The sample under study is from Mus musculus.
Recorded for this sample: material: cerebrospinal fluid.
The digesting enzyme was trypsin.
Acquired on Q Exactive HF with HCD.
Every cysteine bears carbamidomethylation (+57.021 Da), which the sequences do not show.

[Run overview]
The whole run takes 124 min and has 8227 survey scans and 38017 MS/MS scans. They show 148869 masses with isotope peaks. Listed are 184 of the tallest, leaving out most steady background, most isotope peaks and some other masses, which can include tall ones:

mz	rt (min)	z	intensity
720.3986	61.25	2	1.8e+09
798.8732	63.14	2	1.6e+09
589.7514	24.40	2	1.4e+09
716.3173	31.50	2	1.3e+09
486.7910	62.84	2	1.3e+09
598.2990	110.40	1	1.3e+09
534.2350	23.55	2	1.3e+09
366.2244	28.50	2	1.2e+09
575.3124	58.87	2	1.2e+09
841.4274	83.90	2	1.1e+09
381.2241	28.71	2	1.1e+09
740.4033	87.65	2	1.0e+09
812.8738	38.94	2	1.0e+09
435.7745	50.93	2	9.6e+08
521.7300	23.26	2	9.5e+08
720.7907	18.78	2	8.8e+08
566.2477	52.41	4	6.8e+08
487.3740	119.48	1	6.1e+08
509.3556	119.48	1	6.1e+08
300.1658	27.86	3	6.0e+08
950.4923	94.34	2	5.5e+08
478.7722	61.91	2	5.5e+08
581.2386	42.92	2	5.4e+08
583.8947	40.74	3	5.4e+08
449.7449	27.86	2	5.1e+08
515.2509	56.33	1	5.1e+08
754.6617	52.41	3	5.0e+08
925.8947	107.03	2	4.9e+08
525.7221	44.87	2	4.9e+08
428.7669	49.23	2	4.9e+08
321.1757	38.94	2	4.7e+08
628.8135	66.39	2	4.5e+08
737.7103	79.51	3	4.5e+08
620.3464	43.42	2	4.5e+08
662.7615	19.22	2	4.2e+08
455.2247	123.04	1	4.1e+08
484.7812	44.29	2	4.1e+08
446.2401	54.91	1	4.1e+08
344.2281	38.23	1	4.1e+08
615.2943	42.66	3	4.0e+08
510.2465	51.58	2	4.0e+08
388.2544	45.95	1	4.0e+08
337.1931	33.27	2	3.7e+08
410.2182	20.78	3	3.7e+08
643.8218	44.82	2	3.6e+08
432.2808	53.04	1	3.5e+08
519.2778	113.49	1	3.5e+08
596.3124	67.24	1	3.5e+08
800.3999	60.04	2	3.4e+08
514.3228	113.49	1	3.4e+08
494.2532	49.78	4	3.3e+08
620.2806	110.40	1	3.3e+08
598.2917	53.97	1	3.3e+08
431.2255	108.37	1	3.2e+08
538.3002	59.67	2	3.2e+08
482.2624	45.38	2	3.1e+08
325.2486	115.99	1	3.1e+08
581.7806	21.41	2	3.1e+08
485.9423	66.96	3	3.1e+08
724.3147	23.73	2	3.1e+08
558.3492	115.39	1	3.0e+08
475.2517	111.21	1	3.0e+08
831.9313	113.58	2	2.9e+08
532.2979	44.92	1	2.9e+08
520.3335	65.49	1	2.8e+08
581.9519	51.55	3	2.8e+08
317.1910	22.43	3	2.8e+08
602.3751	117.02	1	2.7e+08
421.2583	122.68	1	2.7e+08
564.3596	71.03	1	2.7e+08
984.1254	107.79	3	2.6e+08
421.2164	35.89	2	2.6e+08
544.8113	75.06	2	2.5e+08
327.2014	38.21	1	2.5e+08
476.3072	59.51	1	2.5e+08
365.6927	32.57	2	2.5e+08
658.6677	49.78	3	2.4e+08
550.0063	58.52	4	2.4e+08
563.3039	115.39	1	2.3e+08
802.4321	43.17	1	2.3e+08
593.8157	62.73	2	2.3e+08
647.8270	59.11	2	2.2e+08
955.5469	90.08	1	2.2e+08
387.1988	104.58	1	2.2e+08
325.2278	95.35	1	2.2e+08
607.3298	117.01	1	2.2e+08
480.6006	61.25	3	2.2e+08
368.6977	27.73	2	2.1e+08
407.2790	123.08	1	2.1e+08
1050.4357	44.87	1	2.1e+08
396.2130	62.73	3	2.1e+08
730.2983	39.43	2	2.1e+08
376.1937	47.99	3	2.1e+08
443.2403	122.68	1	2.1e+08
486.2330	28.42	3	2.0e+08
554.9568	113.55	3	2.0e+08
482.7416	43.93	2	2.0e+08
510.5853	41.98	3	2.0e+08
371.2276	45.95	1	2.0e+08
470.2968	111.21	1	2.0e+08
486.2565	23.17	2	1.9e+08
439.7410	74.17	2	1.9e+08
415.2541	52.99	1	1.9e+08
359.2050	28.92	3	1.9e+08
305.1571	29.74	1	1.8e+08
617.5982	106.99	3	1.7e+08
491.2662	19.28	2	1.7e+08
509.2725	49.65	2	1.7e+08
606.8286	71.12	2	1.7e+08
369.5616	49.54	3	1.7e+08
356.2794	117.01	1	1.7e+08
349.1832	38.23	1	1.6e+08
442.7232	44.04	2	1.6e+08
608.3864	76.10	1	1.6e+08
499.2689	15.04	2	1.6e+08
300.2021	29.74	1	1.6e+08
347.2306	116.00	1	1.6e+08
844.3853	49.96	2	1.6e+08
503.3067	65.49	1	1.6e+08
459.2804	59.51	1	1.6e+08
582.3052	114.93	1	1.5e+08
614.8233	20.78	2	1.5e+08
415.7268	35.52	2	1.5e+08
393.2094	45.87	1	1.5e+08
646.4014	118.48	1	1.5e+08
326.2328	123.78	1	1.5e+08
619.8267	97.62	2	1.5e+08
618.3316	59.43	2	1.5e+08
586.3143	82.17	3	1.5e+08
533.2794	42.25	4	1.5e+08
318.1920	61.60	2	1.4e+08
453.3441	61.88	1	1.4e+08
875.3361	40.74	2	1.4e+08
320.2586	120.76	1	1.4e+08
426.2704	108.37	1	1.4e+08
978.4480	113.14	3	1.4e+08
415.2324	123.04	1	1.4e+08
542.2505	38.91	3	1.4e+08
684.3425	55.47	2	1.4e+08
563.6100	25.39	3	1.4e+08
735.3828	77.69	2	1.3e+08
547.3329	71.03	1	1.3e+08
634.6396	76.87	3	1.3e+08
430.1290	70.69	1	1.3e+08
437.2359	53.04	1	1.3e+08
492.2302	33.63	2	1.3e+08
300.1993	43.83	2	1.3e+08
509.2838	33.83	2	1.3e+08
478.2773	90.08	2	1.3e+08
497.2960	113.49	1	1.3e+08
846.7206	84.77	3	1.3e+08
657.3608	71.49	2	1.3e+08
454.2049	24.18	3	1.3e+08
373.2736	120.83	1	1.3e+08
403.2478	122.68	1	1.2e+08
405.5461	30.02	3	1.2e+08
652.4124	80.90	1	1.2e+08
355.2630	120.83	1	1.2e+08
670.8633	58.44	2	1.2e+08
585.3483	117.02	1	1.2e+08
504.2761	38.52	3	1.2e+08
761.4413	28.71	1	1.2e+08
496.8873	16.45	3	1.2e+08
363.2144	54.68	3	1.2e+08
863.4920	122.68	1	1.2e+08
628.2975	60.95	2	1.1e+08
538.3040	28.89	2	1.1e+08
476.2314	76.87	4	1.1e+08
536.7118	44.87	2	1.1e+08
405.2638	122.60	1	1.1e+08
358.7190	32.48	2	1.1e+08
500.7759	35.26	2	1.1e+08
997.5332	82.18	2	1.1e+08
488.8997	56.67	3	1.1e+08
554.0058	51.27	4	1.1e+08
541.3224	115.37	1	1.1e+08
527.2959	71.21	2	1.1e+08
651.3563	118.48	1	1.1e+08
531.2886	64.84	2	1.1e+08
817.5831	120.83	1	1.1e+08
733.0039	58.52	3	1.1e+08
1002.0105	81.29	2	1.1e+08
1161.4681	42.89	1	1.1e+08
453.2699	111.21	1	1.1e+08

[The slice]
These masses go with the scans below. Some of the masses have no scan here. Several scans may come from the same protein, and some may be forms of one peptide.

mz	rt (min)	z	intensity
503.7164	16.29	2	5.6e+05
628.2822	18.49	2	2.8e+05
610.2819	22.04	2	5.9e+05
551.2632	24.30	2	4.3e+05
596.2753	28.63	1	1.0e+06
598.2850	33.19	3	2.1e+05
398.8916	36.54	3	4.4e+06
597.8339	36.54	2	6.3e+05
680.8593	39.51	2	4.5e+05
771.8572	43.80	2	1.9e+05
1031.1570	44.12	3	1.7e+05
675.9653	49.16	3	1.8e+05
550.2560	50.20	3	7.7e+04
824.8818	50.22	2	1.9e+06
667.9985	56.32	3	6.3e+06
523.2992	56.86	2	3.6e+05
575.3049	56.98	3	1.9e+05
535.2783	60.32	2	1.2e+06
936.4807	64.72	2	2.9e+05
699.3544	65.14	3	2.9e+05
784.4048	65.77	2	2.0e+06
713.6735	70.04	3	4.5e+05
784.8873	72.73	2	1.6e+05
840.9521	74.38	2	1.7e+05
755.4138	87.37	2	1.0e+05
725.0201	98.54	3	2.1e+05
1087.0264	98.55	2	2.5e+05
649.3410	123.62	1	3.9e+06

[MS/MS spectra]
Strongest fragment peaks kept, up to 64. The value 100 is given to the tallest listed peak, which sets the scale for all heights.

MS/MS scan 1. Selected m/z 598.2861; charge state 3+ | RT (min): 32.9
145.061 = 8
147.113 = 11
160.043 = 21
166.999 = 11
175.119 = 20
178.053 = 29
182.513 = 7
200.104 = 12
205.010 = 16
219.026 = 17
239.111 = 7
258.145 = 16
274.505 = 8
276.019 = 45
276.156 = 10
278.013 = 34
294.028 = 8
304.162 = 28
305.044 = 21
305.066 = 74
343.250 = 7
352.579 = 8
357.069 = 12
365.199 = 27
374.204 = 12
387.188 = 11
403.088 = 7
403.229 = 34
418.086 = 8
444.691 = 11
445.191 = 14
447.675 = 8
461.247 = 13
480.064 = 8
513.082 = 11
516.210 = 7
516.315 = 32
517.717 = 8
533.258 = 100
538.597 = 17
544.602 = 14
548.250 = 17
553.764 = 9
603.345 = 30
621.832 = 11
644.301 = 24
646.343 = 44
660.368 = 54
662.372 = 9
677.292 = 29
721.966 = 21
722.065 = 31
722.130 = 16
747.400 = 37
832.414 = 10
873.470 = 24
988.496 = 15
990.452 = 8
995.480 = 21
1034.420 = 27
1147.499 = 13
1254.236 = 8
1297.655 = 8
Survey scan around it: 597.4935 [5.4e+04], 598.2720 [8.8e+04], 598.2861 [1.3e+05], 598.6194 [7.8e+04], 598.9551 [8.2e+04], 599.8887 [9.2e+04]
Peaks accounted for: 147.113 [y1], 276.156 [y2], 533.258 [y5], 646.343 [y6], 873.470 [y9], 988.496 [y10], 239.111 [b5^2+], 548.250 [b6], 677.292 [b7], 1034.420 [b11], 517.717 [b11^2+], 1147.499 [b12], 258.145 [y2-H2O], 387.188 [y3-H2O]
Peptide call: KGSGM[+15.9949]AEQDGGLIGAEEK (confidence 99%)

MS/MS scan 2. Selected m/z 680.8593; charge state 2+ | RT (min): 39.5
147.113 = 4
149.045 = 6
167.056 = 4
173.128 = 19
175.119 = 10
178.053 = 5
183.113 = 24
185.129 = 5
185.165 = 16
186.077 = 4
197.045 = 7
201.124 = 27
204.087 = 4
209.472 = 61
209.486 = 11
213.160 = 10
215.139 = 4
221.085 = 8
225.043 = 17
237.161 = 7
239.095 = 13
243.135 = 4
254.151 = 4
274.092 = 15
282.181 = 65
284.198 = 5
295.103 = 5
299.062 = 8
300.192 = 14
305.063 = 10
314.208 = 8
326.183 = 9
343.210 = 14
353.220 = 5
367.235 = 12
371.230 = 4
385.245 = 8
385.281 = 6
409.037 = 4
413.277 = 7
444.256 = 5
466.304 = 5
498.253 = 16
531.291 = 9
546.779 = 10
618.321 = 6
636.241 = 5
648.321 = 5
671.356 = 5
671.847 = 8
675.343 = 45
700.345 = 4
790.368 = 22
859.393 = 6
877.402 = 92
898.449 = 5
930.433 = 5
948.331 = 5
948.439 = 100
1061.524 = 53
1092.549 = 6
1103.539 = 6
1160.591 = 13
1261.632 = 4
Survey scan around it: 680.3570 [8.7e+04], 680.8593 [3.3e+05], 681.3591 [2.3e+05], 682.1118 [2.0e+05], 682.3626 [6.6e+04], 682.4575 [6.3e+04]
Peaks accounted for: 175.119 [y1], 343.210 [y3], 444.256 [y4], 531.291 [y5], 618.321 [y6], 675.343 [y7], 790.368 [y8], 877.402 [y9], 948.439 [y10], 1061.524 [y11], 1160.591 [y12], 1261.632 [y13], 201.124 [b2], 300.192 [b3], 413.277 [b4], 326.183 [y3-NH3], 859.393 [y9-H2O], 930.433 [y10-H2O], 183.113 [b2-H2O], 282.181 [b3-H2O], 466.304 [b5-H2O], 173.128 [a2], 385.281 [a4], 671.847 [precursor-H2O^2+], 185.129 [int. LA], 185.165 [int. VL-CO], 213.160 [int. VL], 284.198 [int. VLA], 314.208 [int. TVL], 371.230 [int. VLAS], 385.245 [int. TVLA]
Peptide call: VTVLASDGSSTPAR (confidence 99%)

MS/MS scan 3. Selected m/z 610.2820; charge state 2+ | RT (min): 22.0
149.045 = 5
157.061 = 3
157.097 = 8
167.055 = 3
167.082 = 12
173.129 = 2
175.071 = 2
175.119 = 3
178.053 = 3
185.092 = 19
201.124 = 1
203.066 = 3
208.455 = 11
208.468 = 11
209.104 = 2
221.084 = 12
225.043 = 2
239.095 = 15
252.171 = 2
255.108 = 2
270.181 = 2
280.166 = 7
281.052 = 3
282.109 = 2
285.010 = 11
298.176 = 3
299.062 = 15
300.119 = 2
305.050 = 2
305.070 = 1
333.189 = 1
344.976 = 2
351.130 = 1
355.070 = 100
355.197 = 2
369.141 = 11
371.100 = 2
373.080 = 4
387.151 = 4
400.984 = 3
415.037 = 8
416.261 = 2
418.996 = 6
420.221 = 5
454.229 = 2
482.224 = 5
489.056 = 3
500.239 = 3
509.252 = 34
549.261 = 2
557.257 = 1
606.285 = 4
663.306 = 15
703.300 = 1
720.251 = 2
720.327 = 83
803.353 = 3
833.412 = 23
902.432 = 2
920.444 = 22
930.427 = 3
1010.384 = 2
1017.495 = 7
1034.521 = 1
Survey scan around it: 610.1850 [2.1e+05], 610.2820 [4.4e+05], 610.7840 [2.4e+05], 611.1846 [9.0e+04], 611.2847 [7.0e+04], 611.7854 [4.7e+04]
Peaks accounted for: 175.119 [y1], 333.189 [y3], 420.221 [y4], 549.261 [y5], 606.285 [y6], 663.306 [y7], 720.327 [y8], 833.412 [y9], 920.444 [y10], 1017.495 [y11], 509.252 [y11^2+], 203.066 [b2], 300.119 [b3], 387.151 [b4], 500.239 [b5], 557.257 [b6], 703.300 [y8-NH3], 902.432 [y10-H2O], 282.109 [b3-H2O], 369.141 [b4-H2O], 482.224 [b5-H2O], 175.071 [a2], 157.097 [int. PS-CO], 167.082 [int. PS-H2O], 173.129 [int. SI-CO], 185.092 [int. PS], 201.124 [int. SI], 280.166 [int. PSI-H2O], 298.176 [int. PSI], 355.197 [int. PSIG]
Peptide call: SDPSIGGGESTGR (confidence 99%)

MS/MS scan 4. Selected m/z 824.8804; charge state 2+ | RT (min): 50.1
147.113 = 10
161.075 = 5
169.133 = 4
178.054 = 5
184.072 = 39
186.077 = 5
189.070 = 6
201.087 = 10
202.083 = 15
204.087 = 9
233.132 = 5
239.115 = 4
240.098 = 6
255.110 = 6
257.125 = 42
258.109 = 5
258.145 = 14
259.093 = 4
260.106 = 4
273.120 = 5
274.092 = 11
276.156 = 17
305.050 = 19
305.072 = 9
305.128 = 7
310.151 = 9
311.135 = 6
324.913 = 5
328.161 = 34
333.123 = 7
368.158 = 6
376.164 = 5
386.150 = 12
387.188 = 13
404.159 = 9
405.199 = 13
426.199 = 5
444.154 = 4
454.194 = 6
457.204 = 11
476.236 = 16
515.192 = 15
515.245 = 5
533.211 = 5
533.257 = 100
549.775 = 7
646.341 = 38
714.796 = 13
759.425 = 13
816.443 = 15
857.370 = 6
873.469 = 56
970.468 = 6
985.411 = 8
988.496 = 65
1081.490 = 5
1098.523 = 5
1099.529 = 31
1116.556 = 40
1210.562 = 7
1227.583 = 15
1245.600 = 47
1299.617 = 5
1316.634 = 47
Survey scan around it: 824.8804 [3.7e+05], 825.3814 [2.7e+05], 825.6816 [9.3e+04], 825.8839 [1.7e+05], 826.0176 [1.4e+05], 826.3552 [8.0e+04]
Against scan 1, the neutral mass is about 144.09 Da lighter. Recurring here: that scan's y1, y2, y5, y6, y9 and y10. Shifted by that mass: that scan's b6 to 404.159 (b5 here).
Peaks accounted for: 147.113 [y1], 276.156 [y2], 405.199 [y3], 476.236 [y4], 533.257 [y5], 646.341 [y6], 759.425 [y7], 816.443 [y8], 873.469 [y9], 988.496 [y10], 1116.556 [y11], 1245.600 [y12], 1316.634 [y13], 202.083 [b3], 333.123 [b4], 404.159 [b5], 258.145 [y2-H2O], 387.188 [y3-H2O], 515.245 [y5-H2O], 1099.529 [y11-NH3], 549.775 [y11-H2O^2+], 1227.583 [y12-H2O], 1299.617 [y13-NH3], 184.072 [b3-H2O], 386.150 [b5-H2O], 515.192 [b6-H2O], 985.411 [b11-H2O], 305.128 [a4], 376.164 [a5], 161.075 [int. GM-CO], 189.070 [int. GM], 201.087 [int. AE], 240.098 [int. EQ-H2O], 258.109 [int. EQ], 259.093 [int. EE], 260.106 [int. GMA]
Peptide call: GSGMAEQDGGLIGAEEK (confidence 99%)

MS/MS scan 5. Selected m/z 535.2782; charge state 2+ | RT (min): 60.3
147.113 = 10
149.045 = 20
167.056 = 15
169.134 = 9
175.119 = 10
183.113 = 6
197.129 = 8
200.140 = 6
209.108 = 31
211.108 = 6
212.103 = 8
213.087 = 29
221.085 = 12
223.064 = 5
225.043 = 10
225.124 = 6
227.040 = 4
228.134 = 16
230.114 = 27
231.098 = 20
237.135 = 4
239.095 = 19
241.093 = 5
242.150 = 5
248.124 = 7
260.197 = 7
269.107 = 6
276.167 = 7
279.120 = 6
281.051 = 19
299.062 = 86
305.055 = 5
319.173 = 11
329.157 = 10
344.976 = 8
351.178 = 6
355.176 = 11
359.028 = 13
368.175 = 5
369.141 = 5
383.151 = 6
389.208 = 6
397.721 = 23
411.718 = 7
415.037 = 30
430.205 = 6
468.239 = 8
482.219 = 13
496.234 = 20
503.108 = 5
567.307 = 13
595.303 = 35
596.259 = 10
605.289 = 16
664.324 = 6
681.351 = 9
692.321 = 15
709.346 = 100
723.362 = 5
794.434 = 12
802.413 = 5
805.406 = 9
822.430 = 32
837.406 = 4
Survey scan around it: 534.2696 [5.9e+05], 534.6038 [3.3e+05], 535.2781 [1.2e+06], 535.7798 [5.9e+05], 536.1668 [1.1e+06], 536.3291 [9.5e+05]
Peaks accounted for: 248.124 [y2], 228.134 [b2], 496.234 [b4], 595.303 [b5], 709.346 [b6], 355.176 [b6^2+], 822.430 [b7], 411.718 [b7^2+], 230.114 [y2-H2O], 231.098 [y2-NH3], 211.108 [b2-NH3], 692.321 [b6-NH3], 805.406 [b7-NH3], 200.140 [a2], 468.239 [a4], 567.307 [a5], 681.351 [a6], 794.434 [a7], 351.178 [int. HVN], 368.175 [int. MHV], 383.151 [int. NMH], 482.219 [int. NMHV]
Peptide call: LNMHVNIQT (confidence 98%)

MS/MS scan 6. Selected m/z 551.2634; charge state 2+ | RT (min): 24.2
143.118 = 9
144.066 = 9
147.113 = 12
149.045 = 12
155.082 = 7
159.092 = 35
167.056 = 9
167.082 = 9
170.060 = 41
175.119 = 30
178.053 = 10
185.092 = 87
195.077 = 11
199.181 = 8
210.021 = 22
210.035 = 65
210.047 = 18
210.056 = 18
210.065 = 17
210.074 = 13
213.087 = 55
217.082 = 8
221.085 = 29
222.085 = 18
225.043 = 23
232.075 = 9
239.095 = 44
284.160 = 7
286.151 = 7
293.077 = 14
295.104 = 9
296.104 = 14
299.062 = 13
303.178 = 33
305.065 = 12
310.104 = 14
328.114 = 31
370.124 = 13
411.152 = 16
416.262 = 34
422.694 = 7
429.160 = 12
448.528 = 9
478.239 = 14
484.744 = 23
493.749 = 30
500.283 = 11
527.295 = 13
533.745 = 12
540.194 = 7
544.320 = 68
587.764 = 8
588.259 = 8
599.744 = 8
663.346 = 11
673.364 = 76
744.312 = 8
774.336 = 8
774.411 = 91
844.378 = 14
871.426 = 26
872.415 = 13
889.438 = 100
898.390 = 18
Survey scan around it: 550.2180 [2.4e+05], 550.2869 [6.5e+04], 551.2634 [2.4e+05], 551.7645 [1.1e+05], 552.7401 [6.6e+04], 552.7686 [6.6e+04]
Peaks accounted for: 175.119 [y1], 303.178 [y2], 416.262 [y3], 544.320 [y4], 673.364 [y5], 774.411 [y6], 889.438 [y7], 493.749 [y8^2+], 213.087 [b2], 328.114 [b3], 429.160 [b4], 286.151 [y2-NH3], 527.295 [y4-NH3], 871.426 [y7-H2O], 872.415 [y7-NH3], 484.744 [y8-H2O^2+], 195.077 [b2-H2O], 310.104 [b3-H2O], 411.152 [b4-H2O], 540.194 [b5-H2O], 185.092 [a2], 217.082 [int. DT]
Peptide call: DPDTEQLQR (confidence 99%)

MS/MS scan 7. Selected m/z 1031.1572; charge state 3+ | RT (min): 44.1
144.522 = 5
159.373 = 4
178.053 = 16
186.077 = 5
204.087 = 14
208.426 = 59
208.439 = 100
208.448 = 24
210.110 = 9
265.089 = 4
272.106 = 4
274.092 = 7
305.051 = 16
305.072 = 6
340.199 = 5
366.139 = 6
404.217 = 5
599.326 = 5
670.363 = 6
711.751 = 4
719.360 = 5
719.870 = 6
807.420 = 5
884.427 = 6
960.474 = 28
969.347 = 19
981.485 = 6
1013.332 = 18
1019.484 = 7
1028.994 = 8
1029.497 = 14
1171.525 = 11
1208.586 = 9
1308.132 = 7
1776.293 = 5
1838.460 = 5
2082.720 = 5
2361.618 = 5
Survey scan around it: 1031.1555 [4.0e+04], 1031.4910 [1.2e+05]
Peaks accounted for: 599.326 [y5], 670.363 [y6], 807.420 [y7], 404.217 [y7^2+], 981.485 [y9], 719.360 [y14^2+], 960.474 [y20^2+], 1028.994 [y21^2+], 1308.132 [y27^2+], 1171.525 [b12], 1029.497 [y21^2+ isotope]
Peptide call: TSTDAAESSALHPEAGGAGGLTQSSHAAQQPR at M+1 (confidence 90%)

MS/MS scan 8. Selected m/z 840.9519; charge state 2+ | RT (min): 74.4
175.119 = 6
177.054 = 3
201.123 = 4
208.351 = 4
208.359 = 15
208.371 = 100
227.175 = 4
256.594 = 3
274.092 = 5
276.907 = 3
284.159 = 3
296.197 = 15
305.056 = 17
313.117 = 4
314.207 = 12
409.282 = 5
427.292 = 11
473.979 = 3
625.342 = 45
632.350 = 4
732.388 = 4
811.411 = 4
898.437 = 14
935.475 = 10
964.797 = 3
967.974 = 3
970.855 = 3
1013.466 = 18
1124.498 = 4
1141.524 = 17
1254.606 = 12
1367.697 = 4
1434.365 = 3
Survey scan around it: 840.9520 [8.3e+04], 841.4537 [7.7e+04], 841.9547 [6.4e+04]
Peaks accounted for: 175.119 [y1], 625.342 [y5], 811.411 [y7], 898.437 [y8], 1013.466 [y9], 1141.524 [y10], 1254.606 [y11], 1367.697 [y12], 201.123 [b2], 314.207 [b3], 427.292 [b4], 1124.498 [y10-NH3], 296.197 [b3-H2O], 409.282 [b4-H2O], 227.175 [int. LL]
Peptide call: LSLLLQDSGEPPQQR (confidence 99%)

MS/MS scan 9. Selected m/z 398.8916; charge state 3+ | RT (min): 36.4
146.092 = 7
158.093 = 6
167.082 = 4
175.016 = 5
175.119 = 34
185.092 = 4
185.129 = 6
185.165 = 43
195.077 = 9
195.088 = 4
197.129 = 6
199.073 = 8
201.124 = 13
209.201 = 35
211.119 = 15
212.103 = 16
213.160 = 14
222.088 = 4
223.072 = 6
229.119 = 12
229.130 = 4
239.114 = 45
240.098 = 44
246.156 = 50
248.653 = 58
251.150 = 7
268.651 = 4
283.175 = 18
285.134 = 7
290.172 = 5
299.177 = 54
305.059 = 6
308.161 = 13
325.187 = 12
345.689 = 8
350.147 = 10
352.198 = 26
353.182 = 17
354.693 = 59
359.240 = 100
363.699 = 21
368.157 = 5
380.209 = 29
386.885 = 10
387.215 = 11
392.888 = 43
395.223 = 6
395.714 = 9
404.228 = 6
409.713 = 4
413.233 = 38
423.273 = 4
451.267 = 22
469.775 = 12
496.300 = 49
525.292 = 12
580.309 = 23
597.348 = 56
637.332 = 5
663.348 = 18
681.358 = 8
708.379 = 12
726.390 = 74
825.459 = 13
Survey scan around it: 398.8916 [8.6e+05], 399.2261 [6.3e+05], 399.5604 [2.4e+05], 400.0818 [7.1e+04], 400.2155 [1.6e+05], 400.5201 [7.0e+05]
Peaks accounted for: 175.119 [y1], 246.156 [y2], 359.240 [y3], 496.300 [y4], 248.653 [y4^2+], 597.348 [y5], 299.177 [y5^2+], 726.390 [y6], 363.699 [y6^2+], 825.459 [y7], 413.233 [y7^2+], 469.775 [y8^2+], 158.093 [y1-NH3], 290.172 [y5-H2O^2+], 708.379 [y6-H2O], 354.693 [y6-H2O^2+], 404.228 [y7-H2O^2+], 525.292 [y9-NH3^2+], 239.114 [b2-H2O], 240.098 [b2-NH3], 352.198 [b3-H2O], 353.182 [b3-NH3], 451.267 [b4-H2O], 580.309 [b5-H2O], 681.358 [b6-H2O], 409.713 [b7-H2O^2+], 229.130 [a2], 392.888 [precursor-H2O^3+], 185.129 [int. LA], 185.165 [int. LV-CO], 201.124 [int. VE-CO], 213.160 [int. LV], 229.119 [int. VE], 251.150 [int. HL], 350.147 [int. ETH-H2O], 368.157 [int. ETH]
Peptide call: QQLVETHLAR (confidence 99%)

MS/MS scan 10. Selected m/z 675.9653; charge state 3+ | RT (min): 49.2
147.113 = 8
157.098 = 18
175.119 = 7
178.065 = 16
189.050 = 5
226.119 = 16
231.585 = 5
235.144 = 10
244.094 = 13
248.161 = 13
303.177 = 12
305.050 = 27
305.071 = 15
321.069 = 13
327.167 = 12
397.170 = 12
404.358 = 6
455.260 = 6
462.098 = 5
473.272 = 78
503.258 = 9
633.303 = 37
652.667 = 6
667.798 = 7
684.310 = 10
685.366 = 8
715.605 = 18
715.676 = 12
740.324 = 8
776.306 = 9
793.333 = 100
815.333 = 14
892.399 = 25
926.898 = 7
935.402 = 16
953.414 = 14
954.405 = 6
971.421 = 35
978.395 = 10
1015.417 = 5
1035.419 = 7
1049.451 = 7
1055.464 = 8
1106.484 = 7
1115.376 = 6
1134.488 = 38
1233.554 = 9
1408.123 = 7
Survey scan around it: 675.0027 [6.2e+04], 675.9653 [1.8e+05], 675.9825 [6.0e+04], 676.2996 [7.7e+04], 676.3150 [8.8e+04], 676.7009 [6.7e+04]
Peaks accounted for: 147.113 [y1], 248.161 [y2], 473.272 [y4], 633.303 [y5], 793.333 [y6], 397.170 [y6^2+], 892.399 [y7], 1055.464 [y8], 740.324 [y12^2+], 935.402 [y15^2+], 157.098 [b2], 684.310 [b6], 971.421 [b9], 1134.488 [b10], 1233.554 [b11], 455.260 [y4-H2O], 776.306 [y6-NH3], 953.414 [b9-H2O], 1106.484 [a10], 226.119 [int. PQ], 244.094 [int. DQ], 321.069 [int. CC], 327.167 [int. PQT]
Peptide call: GVDQFHGTEYVCCPQTK (confidence 99%)

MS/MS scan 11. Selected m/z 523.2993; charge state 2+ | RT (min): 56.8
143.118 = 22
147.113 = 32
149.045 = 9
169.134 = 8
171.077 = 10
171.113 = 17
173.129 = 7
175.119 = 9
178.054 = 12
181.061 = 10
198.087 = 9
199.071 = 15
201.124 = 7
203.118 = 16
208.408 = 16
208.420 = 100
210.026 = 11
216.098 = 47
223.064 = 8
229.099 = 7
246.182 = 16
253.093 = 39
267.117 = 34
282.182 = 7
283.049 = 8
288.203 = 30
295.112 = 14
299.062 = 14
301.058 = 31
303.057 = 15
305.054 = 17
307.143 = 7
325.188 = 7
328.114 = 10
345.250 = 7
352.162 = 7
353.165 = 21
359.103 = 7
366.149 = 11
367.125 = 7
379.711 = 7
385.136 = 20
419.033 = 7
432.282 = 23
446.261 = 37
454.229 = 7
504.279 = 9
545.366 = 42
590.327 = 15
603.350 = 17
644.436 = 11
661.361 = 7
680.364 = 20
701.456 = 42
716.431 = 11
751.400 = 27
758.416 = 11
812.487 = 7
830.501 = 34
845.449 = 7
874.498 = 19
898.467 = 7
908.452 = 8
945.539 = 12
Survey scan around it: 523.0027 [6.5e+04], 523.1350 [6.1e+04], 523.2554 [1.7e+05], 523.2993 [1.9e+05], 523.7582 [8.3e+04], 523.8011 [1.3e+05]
Peaks accounted for: 147.113 [y1], 246.182 [y2], 345.250 [y3], 432.282 [y4], 545.366 [y5], 644.436 [y6], 701.456 [y7], 830.501 [y8], 216.098 [b2], 812.487 [y8-H2O], 198.087 [b2-H2O], 199.071 [b2-NH3], 328.114 [b3-NH3], 385.136 [b4-NH3]
Peptide call: TNEGVLSVVK (confidence 99%)

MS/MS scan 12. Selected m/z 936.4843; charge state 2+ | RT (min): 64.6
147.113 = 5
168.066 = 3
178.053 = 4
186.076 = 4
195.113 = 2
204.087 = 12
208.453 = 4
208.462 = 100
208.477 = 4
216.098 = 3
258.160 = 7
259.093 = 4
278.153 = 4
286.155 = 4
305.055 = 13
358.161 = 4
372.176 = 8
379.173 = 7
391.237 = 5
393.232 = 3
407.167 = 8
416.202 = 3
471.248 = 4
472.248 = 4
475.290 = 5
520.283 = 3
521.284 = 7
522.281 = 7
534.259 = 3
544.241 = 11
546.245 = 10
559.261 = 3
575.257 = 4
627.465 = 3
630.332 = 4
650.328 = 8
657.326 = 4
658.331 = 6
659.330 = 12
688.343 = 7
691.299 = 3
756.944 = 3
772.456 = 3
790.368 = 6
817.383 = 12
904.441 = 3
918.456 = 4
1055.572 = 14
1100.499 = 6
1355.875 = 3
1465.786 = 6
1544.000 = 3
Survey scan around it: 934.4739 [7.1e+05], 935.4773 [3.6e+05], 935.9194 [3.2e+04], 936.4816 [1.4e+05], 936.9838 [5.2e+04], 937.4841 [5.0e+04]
Peaks accounted for: 147.113 [y1], 475.290 [y4], 772.456 [y7], 1055.572 [y10], 1465.786 [y14], 407.167 [b4], 575.257 [b6], 688.343 [b7], 817.383 [b8], 1100.499 [b11], 471.248 [y9-NH3^2+], 379.173 [a4]
Peptide call: [-17.0265]-QASHPALEPGEPTVLSQK (confidence 90%)

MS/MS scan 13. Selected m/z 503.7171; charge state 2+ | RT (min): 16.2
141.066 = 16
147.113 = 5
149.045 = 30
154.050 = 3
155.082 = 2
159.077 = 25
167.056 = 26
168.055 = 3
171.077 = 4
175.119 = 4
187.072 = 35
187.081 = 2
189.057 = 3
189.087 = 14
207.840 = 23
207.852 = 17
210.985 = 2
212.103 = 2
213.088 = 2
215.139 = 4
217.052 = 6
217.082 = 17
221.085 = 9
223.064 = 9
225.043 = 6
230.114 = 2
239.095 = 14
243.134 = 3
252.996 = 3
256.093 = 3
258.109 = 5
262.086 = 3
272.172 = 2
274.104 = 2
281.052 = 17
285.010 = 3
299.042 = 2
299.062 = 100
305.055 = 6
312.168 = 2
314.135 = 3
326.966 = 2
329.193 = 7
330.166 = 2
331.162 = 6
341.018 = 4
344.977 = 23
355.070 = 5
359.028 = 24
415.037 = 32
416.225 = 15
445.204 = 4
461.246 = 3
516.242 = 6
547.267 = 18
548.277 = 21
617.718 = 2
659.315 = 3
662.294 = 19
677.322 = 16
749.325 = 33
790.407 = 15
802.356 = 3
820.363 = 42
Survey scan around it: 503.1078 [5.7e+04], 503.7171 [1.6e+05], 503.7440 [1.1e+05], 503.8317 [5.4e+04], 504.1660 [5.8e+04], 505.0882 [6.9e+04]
Peaks accounted for: 175.119 [y1], 272.172 [y2], 329.193 [y3], 416.225 [y4], 547.267 [y5], 662.294 [y6], 749.325 [y7], 820.363 [y8], 187.072 [b2], 258.109 [b3], 312.168 [y3-NH3], 802.356 [y8-H2O], 159.077 [a2], 230.114 [a3], 256.093 [int. ASD-H2O], 274.104 [int. ASD]
Peptide call: GEASDMSGPR (confidence 99%)

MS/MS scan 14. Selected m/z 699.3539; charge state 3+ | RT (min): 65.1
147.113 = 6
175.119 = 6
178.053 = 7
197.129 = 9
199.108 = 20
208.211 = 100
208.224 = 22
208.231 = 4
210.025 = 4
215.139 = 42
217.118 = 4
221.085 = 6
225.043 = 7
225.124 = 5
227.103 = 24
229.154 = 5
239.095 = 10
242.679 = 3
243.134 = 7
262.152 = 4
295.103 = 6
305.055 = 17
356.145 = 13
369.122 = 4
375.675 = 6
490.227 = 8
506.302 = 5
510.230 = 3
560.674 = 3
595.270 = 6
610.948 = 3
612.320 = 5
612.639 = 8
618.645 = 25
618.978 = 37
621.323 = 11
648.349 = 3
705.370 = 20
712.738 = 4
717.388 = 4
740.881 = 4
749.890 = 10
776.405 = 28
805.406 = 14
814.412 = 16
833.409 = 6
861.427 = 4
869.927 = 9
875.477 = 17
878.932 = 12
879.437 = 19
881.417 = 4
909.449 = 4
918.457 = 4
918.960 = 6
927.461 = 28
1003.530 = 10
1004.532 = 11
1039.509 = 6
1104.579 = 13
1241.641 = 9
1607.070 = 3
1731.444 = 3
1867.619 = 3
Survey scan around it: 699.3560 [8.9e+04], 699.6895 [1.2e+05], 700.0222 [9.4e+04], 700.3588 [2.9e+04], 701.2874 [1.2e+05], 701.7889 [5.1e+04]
Peaks accounted for: 175.119 [y1], 262.152 [y2], 648.349 [y5], 705.370 [y6], 776.405 [y7], 875.477 [y8], 1003.530 [y9], 1104.579 [y10], 1241.641 [y11], 621.323 [y11^2+], 749.890 [y14^2+], 814.412 [y15^2+], 878.932 [y16^2+], 927.461 [y17^2+], 618.645 [y17^3+], 243.134 [b2], 612.320 [y11-H2O^2+], 740.881 [y14-H2O^2+], 805.406 [y15-H2O^2+], 869.927 [y16-H2O^2+], 918.457 [y17-H2O^2+], 225.124 [b2-H2O], 909.449 [b17-NH3^2+], 215.139 [a2], 356.145 [int. PEE], 618.978 [y17^3+ isotope], 879.437 [y16^2+ isotope], 918.960 [y17-H2O^2+ isotope], 1004.532 [y9 isotope]
Peptide call: ELPEEGTVHTQVAGTWVSR (confidence 99%)

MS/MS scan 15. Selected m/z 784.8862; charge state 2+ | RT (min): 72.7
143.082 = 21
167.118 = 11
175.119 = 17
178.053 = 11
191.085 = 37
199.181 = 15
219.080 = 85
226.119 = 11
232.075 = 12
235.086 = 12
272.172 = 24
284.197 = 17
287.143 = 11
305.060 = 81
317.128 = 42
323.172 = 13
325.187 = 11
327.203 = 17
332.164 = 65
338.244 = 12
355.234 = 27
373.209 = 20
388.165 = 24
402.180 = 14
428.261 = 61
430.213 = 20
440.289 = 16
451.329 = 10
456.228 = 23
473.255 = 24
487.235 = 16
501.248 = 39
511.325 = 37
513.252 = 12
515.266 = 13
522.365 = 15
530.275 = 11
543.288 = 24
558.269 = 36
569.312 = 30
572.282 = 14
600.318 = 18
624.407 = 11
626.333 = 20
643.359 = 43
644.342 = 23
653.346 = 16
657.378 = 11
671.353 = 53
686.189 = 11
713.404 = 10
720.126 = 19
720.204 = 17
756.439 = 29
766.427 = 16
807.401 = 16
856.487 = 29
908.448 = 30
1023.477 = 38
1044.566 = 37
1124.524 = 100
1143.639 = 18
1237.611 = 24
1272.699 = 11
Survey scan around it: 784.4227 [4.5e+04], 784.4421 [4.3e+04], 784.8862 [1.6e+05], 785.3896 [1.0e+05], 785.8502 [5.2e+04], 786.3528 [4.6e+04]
Peaks accounted for: 175.119 [y1], 272.172 [y2], 428.261 [y4], 543.288 [y5], 644.342 [y6], 807.401 [y7], 908.448 [y8], 1023.477 [y9], 1124.524 [y10], 1237.611 [y11], 219.080 [b2], 332.164 [b3], 626.333 [y6-H2O], 191.085 [a2]
Peptide call: SMLITDTYTN[+0.9840]GVPR (confidence 99%)

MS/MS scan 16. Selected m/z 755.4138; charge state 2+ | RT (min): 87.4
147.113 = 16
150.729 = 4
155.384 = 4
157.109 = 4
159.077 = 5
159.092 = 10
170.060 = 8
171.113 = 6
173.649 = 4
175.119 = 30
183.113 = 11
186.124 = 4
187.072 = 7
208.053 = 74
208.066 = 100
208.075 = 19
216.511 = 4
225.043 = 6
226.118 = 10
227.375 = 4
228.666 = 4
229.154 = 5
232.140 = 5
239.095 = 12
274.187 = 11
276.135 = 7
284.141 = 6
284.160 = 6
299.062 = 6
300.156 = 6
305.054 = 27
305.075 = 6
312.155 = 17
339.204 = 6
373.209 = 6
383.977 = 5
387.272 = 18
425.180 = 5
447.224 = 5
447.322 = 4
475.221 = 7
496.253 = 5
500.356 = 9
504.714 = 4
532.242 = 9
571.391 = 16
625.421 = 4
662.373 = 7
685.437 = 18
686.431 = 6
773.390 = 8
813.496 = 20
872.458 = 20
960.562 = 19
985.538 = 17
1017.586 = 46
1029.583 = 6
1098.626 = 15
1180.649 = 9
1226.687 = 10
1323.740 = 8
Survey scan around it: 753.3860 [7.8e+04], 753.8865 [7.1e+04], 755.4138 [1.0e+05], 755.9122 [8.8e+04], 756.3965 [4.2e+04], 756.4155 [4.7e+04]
Peaks accounted for: 175.119 [y1], 773.390 [y6], 872.458 [y7], 985.538 [y8], 1098.626 [y9], 1226.687 [y10], 1323.740 [y11], 662.373 [y11^2+], 284.141 [b2], 157.109 [y1-H2O], 159.092 [immonium W]
Peptide call: WPQLIVQQNLDR (confidence 99%)

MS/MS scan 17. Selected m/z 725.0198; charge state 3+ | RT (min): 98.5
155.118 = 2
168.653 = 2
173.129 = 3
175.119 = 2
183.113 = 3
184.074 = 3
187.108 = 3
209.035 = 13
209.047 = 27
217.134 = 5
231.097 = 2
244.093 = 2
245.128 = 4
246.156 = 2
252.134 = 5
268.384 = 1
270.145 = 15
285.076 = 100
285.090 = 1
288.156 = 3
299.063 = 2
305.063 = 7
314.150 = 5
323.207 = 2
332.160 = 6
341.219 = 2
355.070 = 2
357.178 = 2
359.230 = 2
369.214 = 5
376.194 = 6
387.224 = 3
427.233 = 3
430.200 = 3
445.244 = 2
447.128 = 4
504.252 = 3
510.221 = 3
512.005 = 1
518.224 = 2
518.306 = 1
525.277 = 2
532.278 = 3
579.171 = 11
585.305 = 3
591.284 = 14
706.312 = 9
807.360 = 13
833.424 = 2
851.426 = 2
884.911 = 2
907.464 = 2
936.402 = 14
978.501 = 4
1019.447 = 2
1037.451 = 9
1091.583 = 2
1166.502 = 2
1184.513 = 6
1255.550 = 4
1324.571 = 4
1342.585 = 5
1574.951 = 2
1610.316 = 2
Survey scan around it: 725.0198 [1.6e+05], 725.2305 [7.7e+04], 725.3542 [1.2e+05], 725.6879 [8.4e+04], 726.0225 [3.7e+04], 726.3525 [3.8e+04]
Peaks accounted for: 175.119 [y1], 376.194 [y3], 504.252 [y4], 591.284 [y5], 706.312 [y6], 807.360 [y7], 936.402 [y8], 1037.451 [y9], 1184.513 [y10], 1255.550 [y11], 1342.585 [y12], 187.108 [b2], 288.156 [b3], 387.224 [b4], 1019.447 [y9-H2O], 510.221 [y9-H2O^2+], 1166.502 [y10-H2O], 1324.571 [y12-H2O], 884.911 [y16-H2O^2+], 270.145 [b3-H2O], 369.214 [b4-H2O], 359.230 [a4], 314.150 [int. PFS-H2O], 332.160 [int. PFS], 445.244 [int. TVPF], 532.278 [int. PFSIS]
Peptide call: VSTVPFSISAFTETDSQSNR (confidence 99%)

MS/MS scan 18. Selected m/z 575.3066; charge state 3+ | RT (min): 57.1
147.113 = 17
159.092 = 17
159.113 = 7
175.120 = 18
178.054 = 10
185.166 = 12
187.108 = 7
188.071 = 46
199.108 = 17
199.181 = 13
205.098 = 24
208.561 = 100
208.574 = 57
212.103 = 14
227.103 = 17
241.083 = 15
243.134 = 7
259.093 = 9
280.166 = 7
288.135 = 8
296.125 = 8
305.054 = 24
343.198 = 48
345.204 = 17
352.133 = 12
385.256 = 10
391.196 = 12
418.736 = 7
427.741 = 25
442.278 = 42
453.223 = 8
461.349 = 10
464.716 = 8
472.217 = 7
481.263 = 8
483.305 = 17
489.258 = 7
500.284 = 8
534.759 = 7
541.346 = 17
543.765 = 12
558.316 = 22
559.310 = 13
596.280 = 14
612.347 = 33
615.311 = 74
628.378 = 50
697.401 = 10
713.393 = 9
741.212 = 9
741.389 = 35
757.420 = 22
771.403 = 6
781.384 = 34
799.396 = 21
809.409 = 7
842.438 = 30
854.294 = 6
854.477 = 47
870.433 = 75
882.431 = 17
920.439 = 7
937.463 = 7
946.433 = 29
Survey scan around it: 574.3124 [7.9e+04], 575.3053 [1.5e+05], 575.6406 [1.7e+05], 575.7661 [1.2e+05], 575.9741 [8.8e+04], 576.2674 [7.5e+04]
Peaks accounted for: 175.120 [y1], 385.256 [y3], 442.278 [y4], 541.346 [y5], 628.378 [y6], 757.420 [y7], 854.477 [y8], 427.741 [y8^2+], 483.305 [b5], 612.347 [b6], 741.389 [b7], 870.433 [b8], 418.736 [y8-H2O^2+], 713.393 [a7], 842.438 [a8]
Peptide call: RVGGLEEEPESVGPLR (confidence 99%)

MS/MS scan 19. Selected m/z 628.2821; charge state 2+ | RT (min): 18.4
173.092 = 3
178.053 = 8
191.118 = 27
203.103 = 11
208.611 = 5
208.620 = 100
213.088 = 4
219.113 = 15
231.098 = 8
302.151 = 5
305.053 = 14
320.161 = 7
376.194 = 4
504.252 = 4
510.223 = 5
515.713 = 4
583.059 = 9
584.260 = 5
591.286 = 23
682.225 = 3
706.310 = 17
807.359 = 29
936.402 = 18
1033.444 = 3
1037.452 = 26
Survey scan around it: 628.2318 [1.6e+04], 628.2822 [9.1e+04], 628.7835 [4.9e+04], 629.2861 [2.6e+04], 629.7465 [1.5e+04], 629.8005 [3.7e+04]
Against scan 17, this peptide measures about 917.49 Da lighter. The peaks in common include scan 17's y3, y4, y5, y6, y7, y8 and y9.
Peaks accounted for: 376.194 [y3], 504.252 [y4], 591.286 [y5], 706.310 [y6], 807.359 [y7], 936.402 [y8], 1037.452 [y9], 219.113 [b2], 320.161 [b3], 510.223 [y9-H2O^2+], 302.151 [b3-H2O], 191.118 [a2], 203.103 [int. TE-CO], 213.088 [int. TE-H2O], 231.098 [int. TE]
Peptide call: AFTETDSQSNR (confidence 99%)

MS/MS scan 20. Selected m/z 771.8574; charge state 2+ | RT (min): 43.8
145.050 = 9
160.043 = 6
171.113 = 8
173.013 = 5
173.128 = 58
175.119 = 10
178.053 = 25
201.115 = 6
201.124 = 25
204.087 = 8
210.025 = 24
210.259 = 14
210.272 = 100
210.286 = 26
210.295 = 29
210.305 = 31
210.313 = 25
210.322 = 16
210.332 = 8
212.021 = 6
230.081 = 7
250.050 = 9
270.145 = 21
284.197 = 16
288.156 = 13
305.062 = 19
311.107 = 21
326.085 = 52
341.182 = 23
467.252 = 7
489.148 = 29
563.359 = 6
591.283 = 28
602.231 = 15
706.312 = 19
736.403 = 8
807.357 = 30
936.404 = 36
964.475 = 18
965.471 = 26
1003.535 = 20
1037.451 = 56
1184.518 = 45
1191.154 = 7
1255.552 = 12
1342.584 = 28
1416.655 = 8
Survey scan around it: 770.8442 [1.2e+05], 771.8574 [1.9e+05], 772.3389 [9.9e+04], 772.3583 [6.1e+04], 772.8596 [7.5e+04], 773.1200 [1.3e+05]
Relative to scan 19, the neutral mass is about 287.15 Da heavier. The peaks in common include scan 19's y5, y6, y7, y8 and y9.
Peaks accounted for: 175.119 [y1], 591.283 [y5], 706.312 [y6], 807.357 [y7], 936.404 [y8], 1037.451 [y9], 1184.518 [y10], 1255.552 [y11], 1342.584 [y12], 201.124 [b2], 288.156 [b3], 270.145 [b3-H2O], 341.182 [b4-H2O], 173.128 [a2]
Peptide call: SISAFTETDSQSNR (confidence 99%)

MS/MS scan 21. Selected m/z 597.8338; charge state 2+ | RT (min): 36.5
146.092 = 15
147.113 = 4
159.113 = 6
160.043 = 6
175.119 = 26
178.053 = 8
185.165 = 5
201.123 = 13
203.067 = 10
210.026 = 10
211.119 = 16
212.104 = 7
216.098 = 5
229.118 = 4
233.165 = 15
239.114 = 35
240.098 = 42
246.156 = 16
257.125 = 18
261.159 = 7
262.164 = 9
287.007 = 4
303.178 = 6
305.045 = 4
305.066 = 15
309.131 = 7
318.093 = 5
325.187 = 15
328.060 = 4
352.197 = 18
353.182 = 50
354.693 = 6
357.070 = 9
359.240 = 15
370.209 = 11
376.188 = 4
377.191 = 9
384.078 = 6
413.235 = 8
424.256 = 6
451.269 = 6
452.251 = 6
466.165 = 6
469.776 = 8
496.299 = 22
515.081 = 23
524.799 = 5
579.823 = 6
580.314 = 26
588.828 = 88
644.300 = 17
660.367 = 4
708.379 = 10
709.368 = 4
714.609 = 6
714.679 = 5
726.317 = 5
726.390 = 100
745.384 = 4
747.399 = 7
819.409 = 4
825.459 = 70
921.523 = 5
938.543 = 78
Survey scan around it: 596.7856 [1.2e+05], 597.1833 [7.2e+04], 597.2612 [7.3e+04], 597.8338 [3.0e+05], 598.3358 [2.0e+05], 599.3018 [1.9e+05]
Same neutral mass as scan 9, at another charge and at about the same time. Recurring here: scan 9's y1, y2, y3, y4, y6, y7, y7^2+ and y8^2+.
Peaks accounted for: 175.119 [y1], 246.156 [y2], 359.240 [y3], 496.299 [y4], 726.390 [y6], 825.459 [y7], 413.235 [y7^2+], 938.543 [y8], 469.776 [y8^2+], 257.125 [b2], 370.209 [b3], 708.379 [y6-H2O], 709.368 [y6-NH3], 354.693 [y6-H2O^2+], 921.523 [y8-NH3], 524.799 [y9-H2O^2+], 239.114 [b2-H2O], 240.098 [b2-NH3], 352.197 [b3-H2O], 353.182 [b3-NH3], 451.269 [b4-H2O], 452.251 [b4-NH3], 580.314 [b5-H2O], 588.828 [precursor-H2O^2+], 201.123 [int. VE-CO], 229.118 [int. VE]
Peptide call: QQLVETHLAR (confidence 99%)

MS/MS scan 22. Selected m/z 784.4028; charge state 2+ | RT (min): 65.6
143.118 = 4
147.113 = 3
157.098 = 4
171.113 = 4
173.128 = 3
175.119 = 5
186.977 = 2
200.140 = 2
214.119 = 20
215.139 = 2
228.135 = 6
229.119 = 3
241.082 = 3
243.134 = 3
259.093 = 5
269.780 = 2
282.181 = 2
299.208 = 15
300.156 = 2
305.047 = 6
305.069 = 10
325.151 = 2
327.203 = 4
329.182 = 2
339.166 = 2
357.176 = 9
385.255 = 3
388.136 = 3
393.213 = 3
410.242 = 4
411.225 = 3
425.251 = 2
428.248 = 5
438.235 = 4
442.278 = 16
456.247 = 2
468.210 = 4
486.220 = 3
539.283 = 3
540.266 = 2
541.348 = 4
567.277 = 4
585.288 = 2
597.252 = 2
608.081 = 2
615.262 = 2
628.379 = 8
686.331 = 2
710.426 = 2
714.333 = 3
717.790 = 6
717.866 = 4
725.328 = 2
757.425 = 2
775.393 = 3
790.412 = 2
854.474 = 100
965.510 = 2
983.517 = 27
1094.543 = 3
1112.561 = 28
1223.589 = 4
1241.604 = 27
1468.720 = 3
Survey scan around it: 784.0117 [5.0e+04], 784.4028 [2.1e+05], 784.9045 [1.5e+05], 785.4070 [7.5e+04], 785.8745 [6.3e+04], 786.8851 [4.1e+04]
Compared with scan 18, the neutral mass is about 156.11 Da lighter. Shared peaks include that scan's y1, y3, y4, y5, y6, y7 and y8. Moved by the same mass: that scan's b5 to 327.203 (b4 here), b6 to 456.247 (b5 here), b7 to 585.288 (b6 here), b8 to 714.333 (b7 here).
Peaks accounted for: 175.119 [y1], 385.255 [y3], 442.278 [y4], 541.348 [y5], 628.379 [y6], 757.425 [y7], 854.474 [y8], 983.517 [y9], 1112.561 [y10], 1241.604 [y11], 1468.720 [y14], 157.098 [b2], 214.119 [b3], 327.203 [b4], 456.247 [b5], 585.288 [b6], 714.333 [b7], 425.251 [y4-NH3], 965.510 [y9-H2O], 1094.543 [y10-H2O], 1223.589 [y11-H2O], 438.235 [b5-H2O], 567.277 [b6-H2O], 299.208 [a4], 428.248 [a5], 775.393 [precursor-H2O^2+], 143.118 [int. GL-CO], 171.113 [int. GL], 215.139 [int. LE-CO], 228.135 [int. GGL], 241.082 [int. EE-H2O], 243.134 [int. LE], 259.093 [int. EE], 300.156 [int. GLE], 357.176 [int. GGLE], 388.136 [int. EEE]
Peptide call: VGGLEEEPESVGPLR (confidence 99%)

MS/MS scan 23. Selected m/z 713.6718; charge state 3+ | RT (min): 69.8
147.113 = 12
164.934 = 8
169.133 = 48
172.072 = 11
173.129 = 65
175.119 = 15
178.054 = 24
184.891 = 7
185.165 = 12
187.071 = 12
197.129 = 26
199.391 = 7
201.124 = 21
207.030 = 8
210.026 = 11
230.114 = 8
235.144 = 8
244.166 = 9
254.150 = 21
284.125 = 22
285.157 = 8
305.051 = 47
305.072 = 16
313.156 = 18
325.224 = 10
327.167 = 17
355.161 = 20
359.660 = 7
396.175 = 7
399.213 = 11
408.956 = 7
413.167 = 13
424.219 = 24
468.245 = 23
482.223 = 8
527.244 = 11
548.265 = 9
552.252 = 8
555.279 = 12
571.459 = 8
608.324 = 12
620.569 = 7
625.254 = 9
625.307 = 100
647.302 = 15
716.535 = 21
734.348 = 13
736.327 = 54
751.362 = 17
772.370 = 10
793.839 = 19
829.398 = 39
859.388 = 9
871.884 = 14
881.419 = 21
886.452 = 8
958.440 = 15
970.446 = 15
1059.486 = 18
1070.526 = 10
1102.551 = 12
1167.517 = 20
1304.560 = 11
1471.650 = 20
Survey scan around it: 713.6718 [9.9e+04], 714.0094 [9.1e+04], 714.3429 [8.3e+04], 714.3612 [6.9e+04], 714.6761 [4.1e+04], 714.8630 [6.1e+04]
Peaks accounted for: 175.119 [y1], 399.213 [y3], 625.307 [y5], 313.156 [y5^2+], 772.370 [y6], 829.398 [y7], 958.440 [y8], 1059.486 [y9], 1471.650 [y13], 736.327 [y13^2+], 793.839 [y14^2+], 871.884 [y16^2+], 201.124 [b2], 173.129 [a2], 254.150 [int. PVG], 284.125 [int. DPA], 413.167 [int. PADE], 468.245 [int. PVGVD]
Peptide call: SLPVGVDPADETEGFPEHSR (confidence 99%)

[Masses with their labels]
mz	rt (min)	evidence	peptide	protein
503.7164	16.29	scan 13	GEASDMSGPR	Slc24a2
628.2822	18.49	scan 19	AFTETDSQSNR	Slc24a2
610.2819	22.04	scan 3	SDPSIGGGESTGR	Heg1
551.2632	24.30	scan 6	DPDTEQLQR	Cdh15
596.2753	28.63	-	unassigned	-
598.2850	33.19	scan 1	KGSGM[+15.9949]AEQDGGLIGAEEK	Aplp2
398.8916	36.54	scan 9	QQLVETHLAR	Aplp2
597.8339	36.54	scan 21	QQLVETHLAR	Aplp2
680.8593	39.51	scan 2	VTVLASDGSSTPAR	Pcdh9
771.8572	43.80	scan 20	SISAFTETDSQSNR	Slc24a2
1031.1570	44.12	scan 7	TSTDAAESSALHPEAGGAGGLTQSSHAAQQPR at M+1	Heg1
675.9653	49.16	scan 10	GVDQFHGTEYVCCPQTK	Aplp2
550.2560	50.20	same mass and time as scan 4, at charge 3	GSGMAEQDGGLIGAEEK	Aplp2
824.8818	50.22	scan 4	GSGMAEQDGGLIGAEEK	Aplp2
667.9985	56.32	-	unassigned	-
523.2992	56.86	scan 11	TNEGVLSVVK	Cdh15
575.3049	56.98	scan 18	RVGGLEEEPESVGPLR	Aplp2
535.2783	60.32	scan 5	LNMHVNIQT	Aplp2
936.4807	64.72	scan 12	[-17.0265]-QASHPALEPGEPTVLSQK	Heg1
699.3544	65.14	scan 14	ELPEEGTVHTQVAGTWVSR	Heg1
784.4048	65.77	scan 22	VGGLEEEPESVGPLR	Aplp2
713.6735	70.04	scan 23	SLPVGVDPADETEGFPEHSR	Heg1
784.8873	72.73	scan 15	SMLITDTYTN[+0.9840]GVPR	Heg1
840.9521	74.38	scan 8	LSLLLQDSGEPPQQR	Cdh15
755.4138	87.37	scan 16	WPQLIVQQNLDR	Pcdh9
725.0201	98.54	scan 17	VSTVPFSISAFTETDSQSNR	Slc24a2
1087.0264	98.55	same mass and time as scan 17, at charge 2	VSTVPFSISAFTETDSQSNR	Slc24a2
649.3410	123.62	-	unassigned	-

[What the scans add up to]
- Scans 1, 4, 5, 9, 10, 18, 21 and 22: 7 peptides of Amyloid beta precursor like protein 2 (Aplp2, Q06335). These scans cover residues 59-67, 191-207, 394-403, 568-585 and 614-629 of its 707 residues.
- Scans 2 and 16: 2 peptides of Protocadherin 9 (Pcdh9, F8VPK8). These scans cover residues 201-212 and 328-341 of its 1237 residues.
- Scans 3, 7, 12, 14, 15 and 23: 6 peptides of Protein HEG homolog 1 (Heg1, E9Q7X6). These scans cover residues 215-251, 302-315, 319-338, 419-431 and 439-470 of its 1337 residues.
- Scans 6, 8 and 11: 3 peptides of Cadherin-15 (Cdh15, P33146). These scans cover residues 316-325, 400-408 and 556-570 of its 784 residues.
- Scans 13, 17, 19 and 20: 4 peptides of Sodium/potassium/calcium exchanger 2 (Slc24a2, Q8BUN9). These scans cover residues 49-78 of its 666 residues.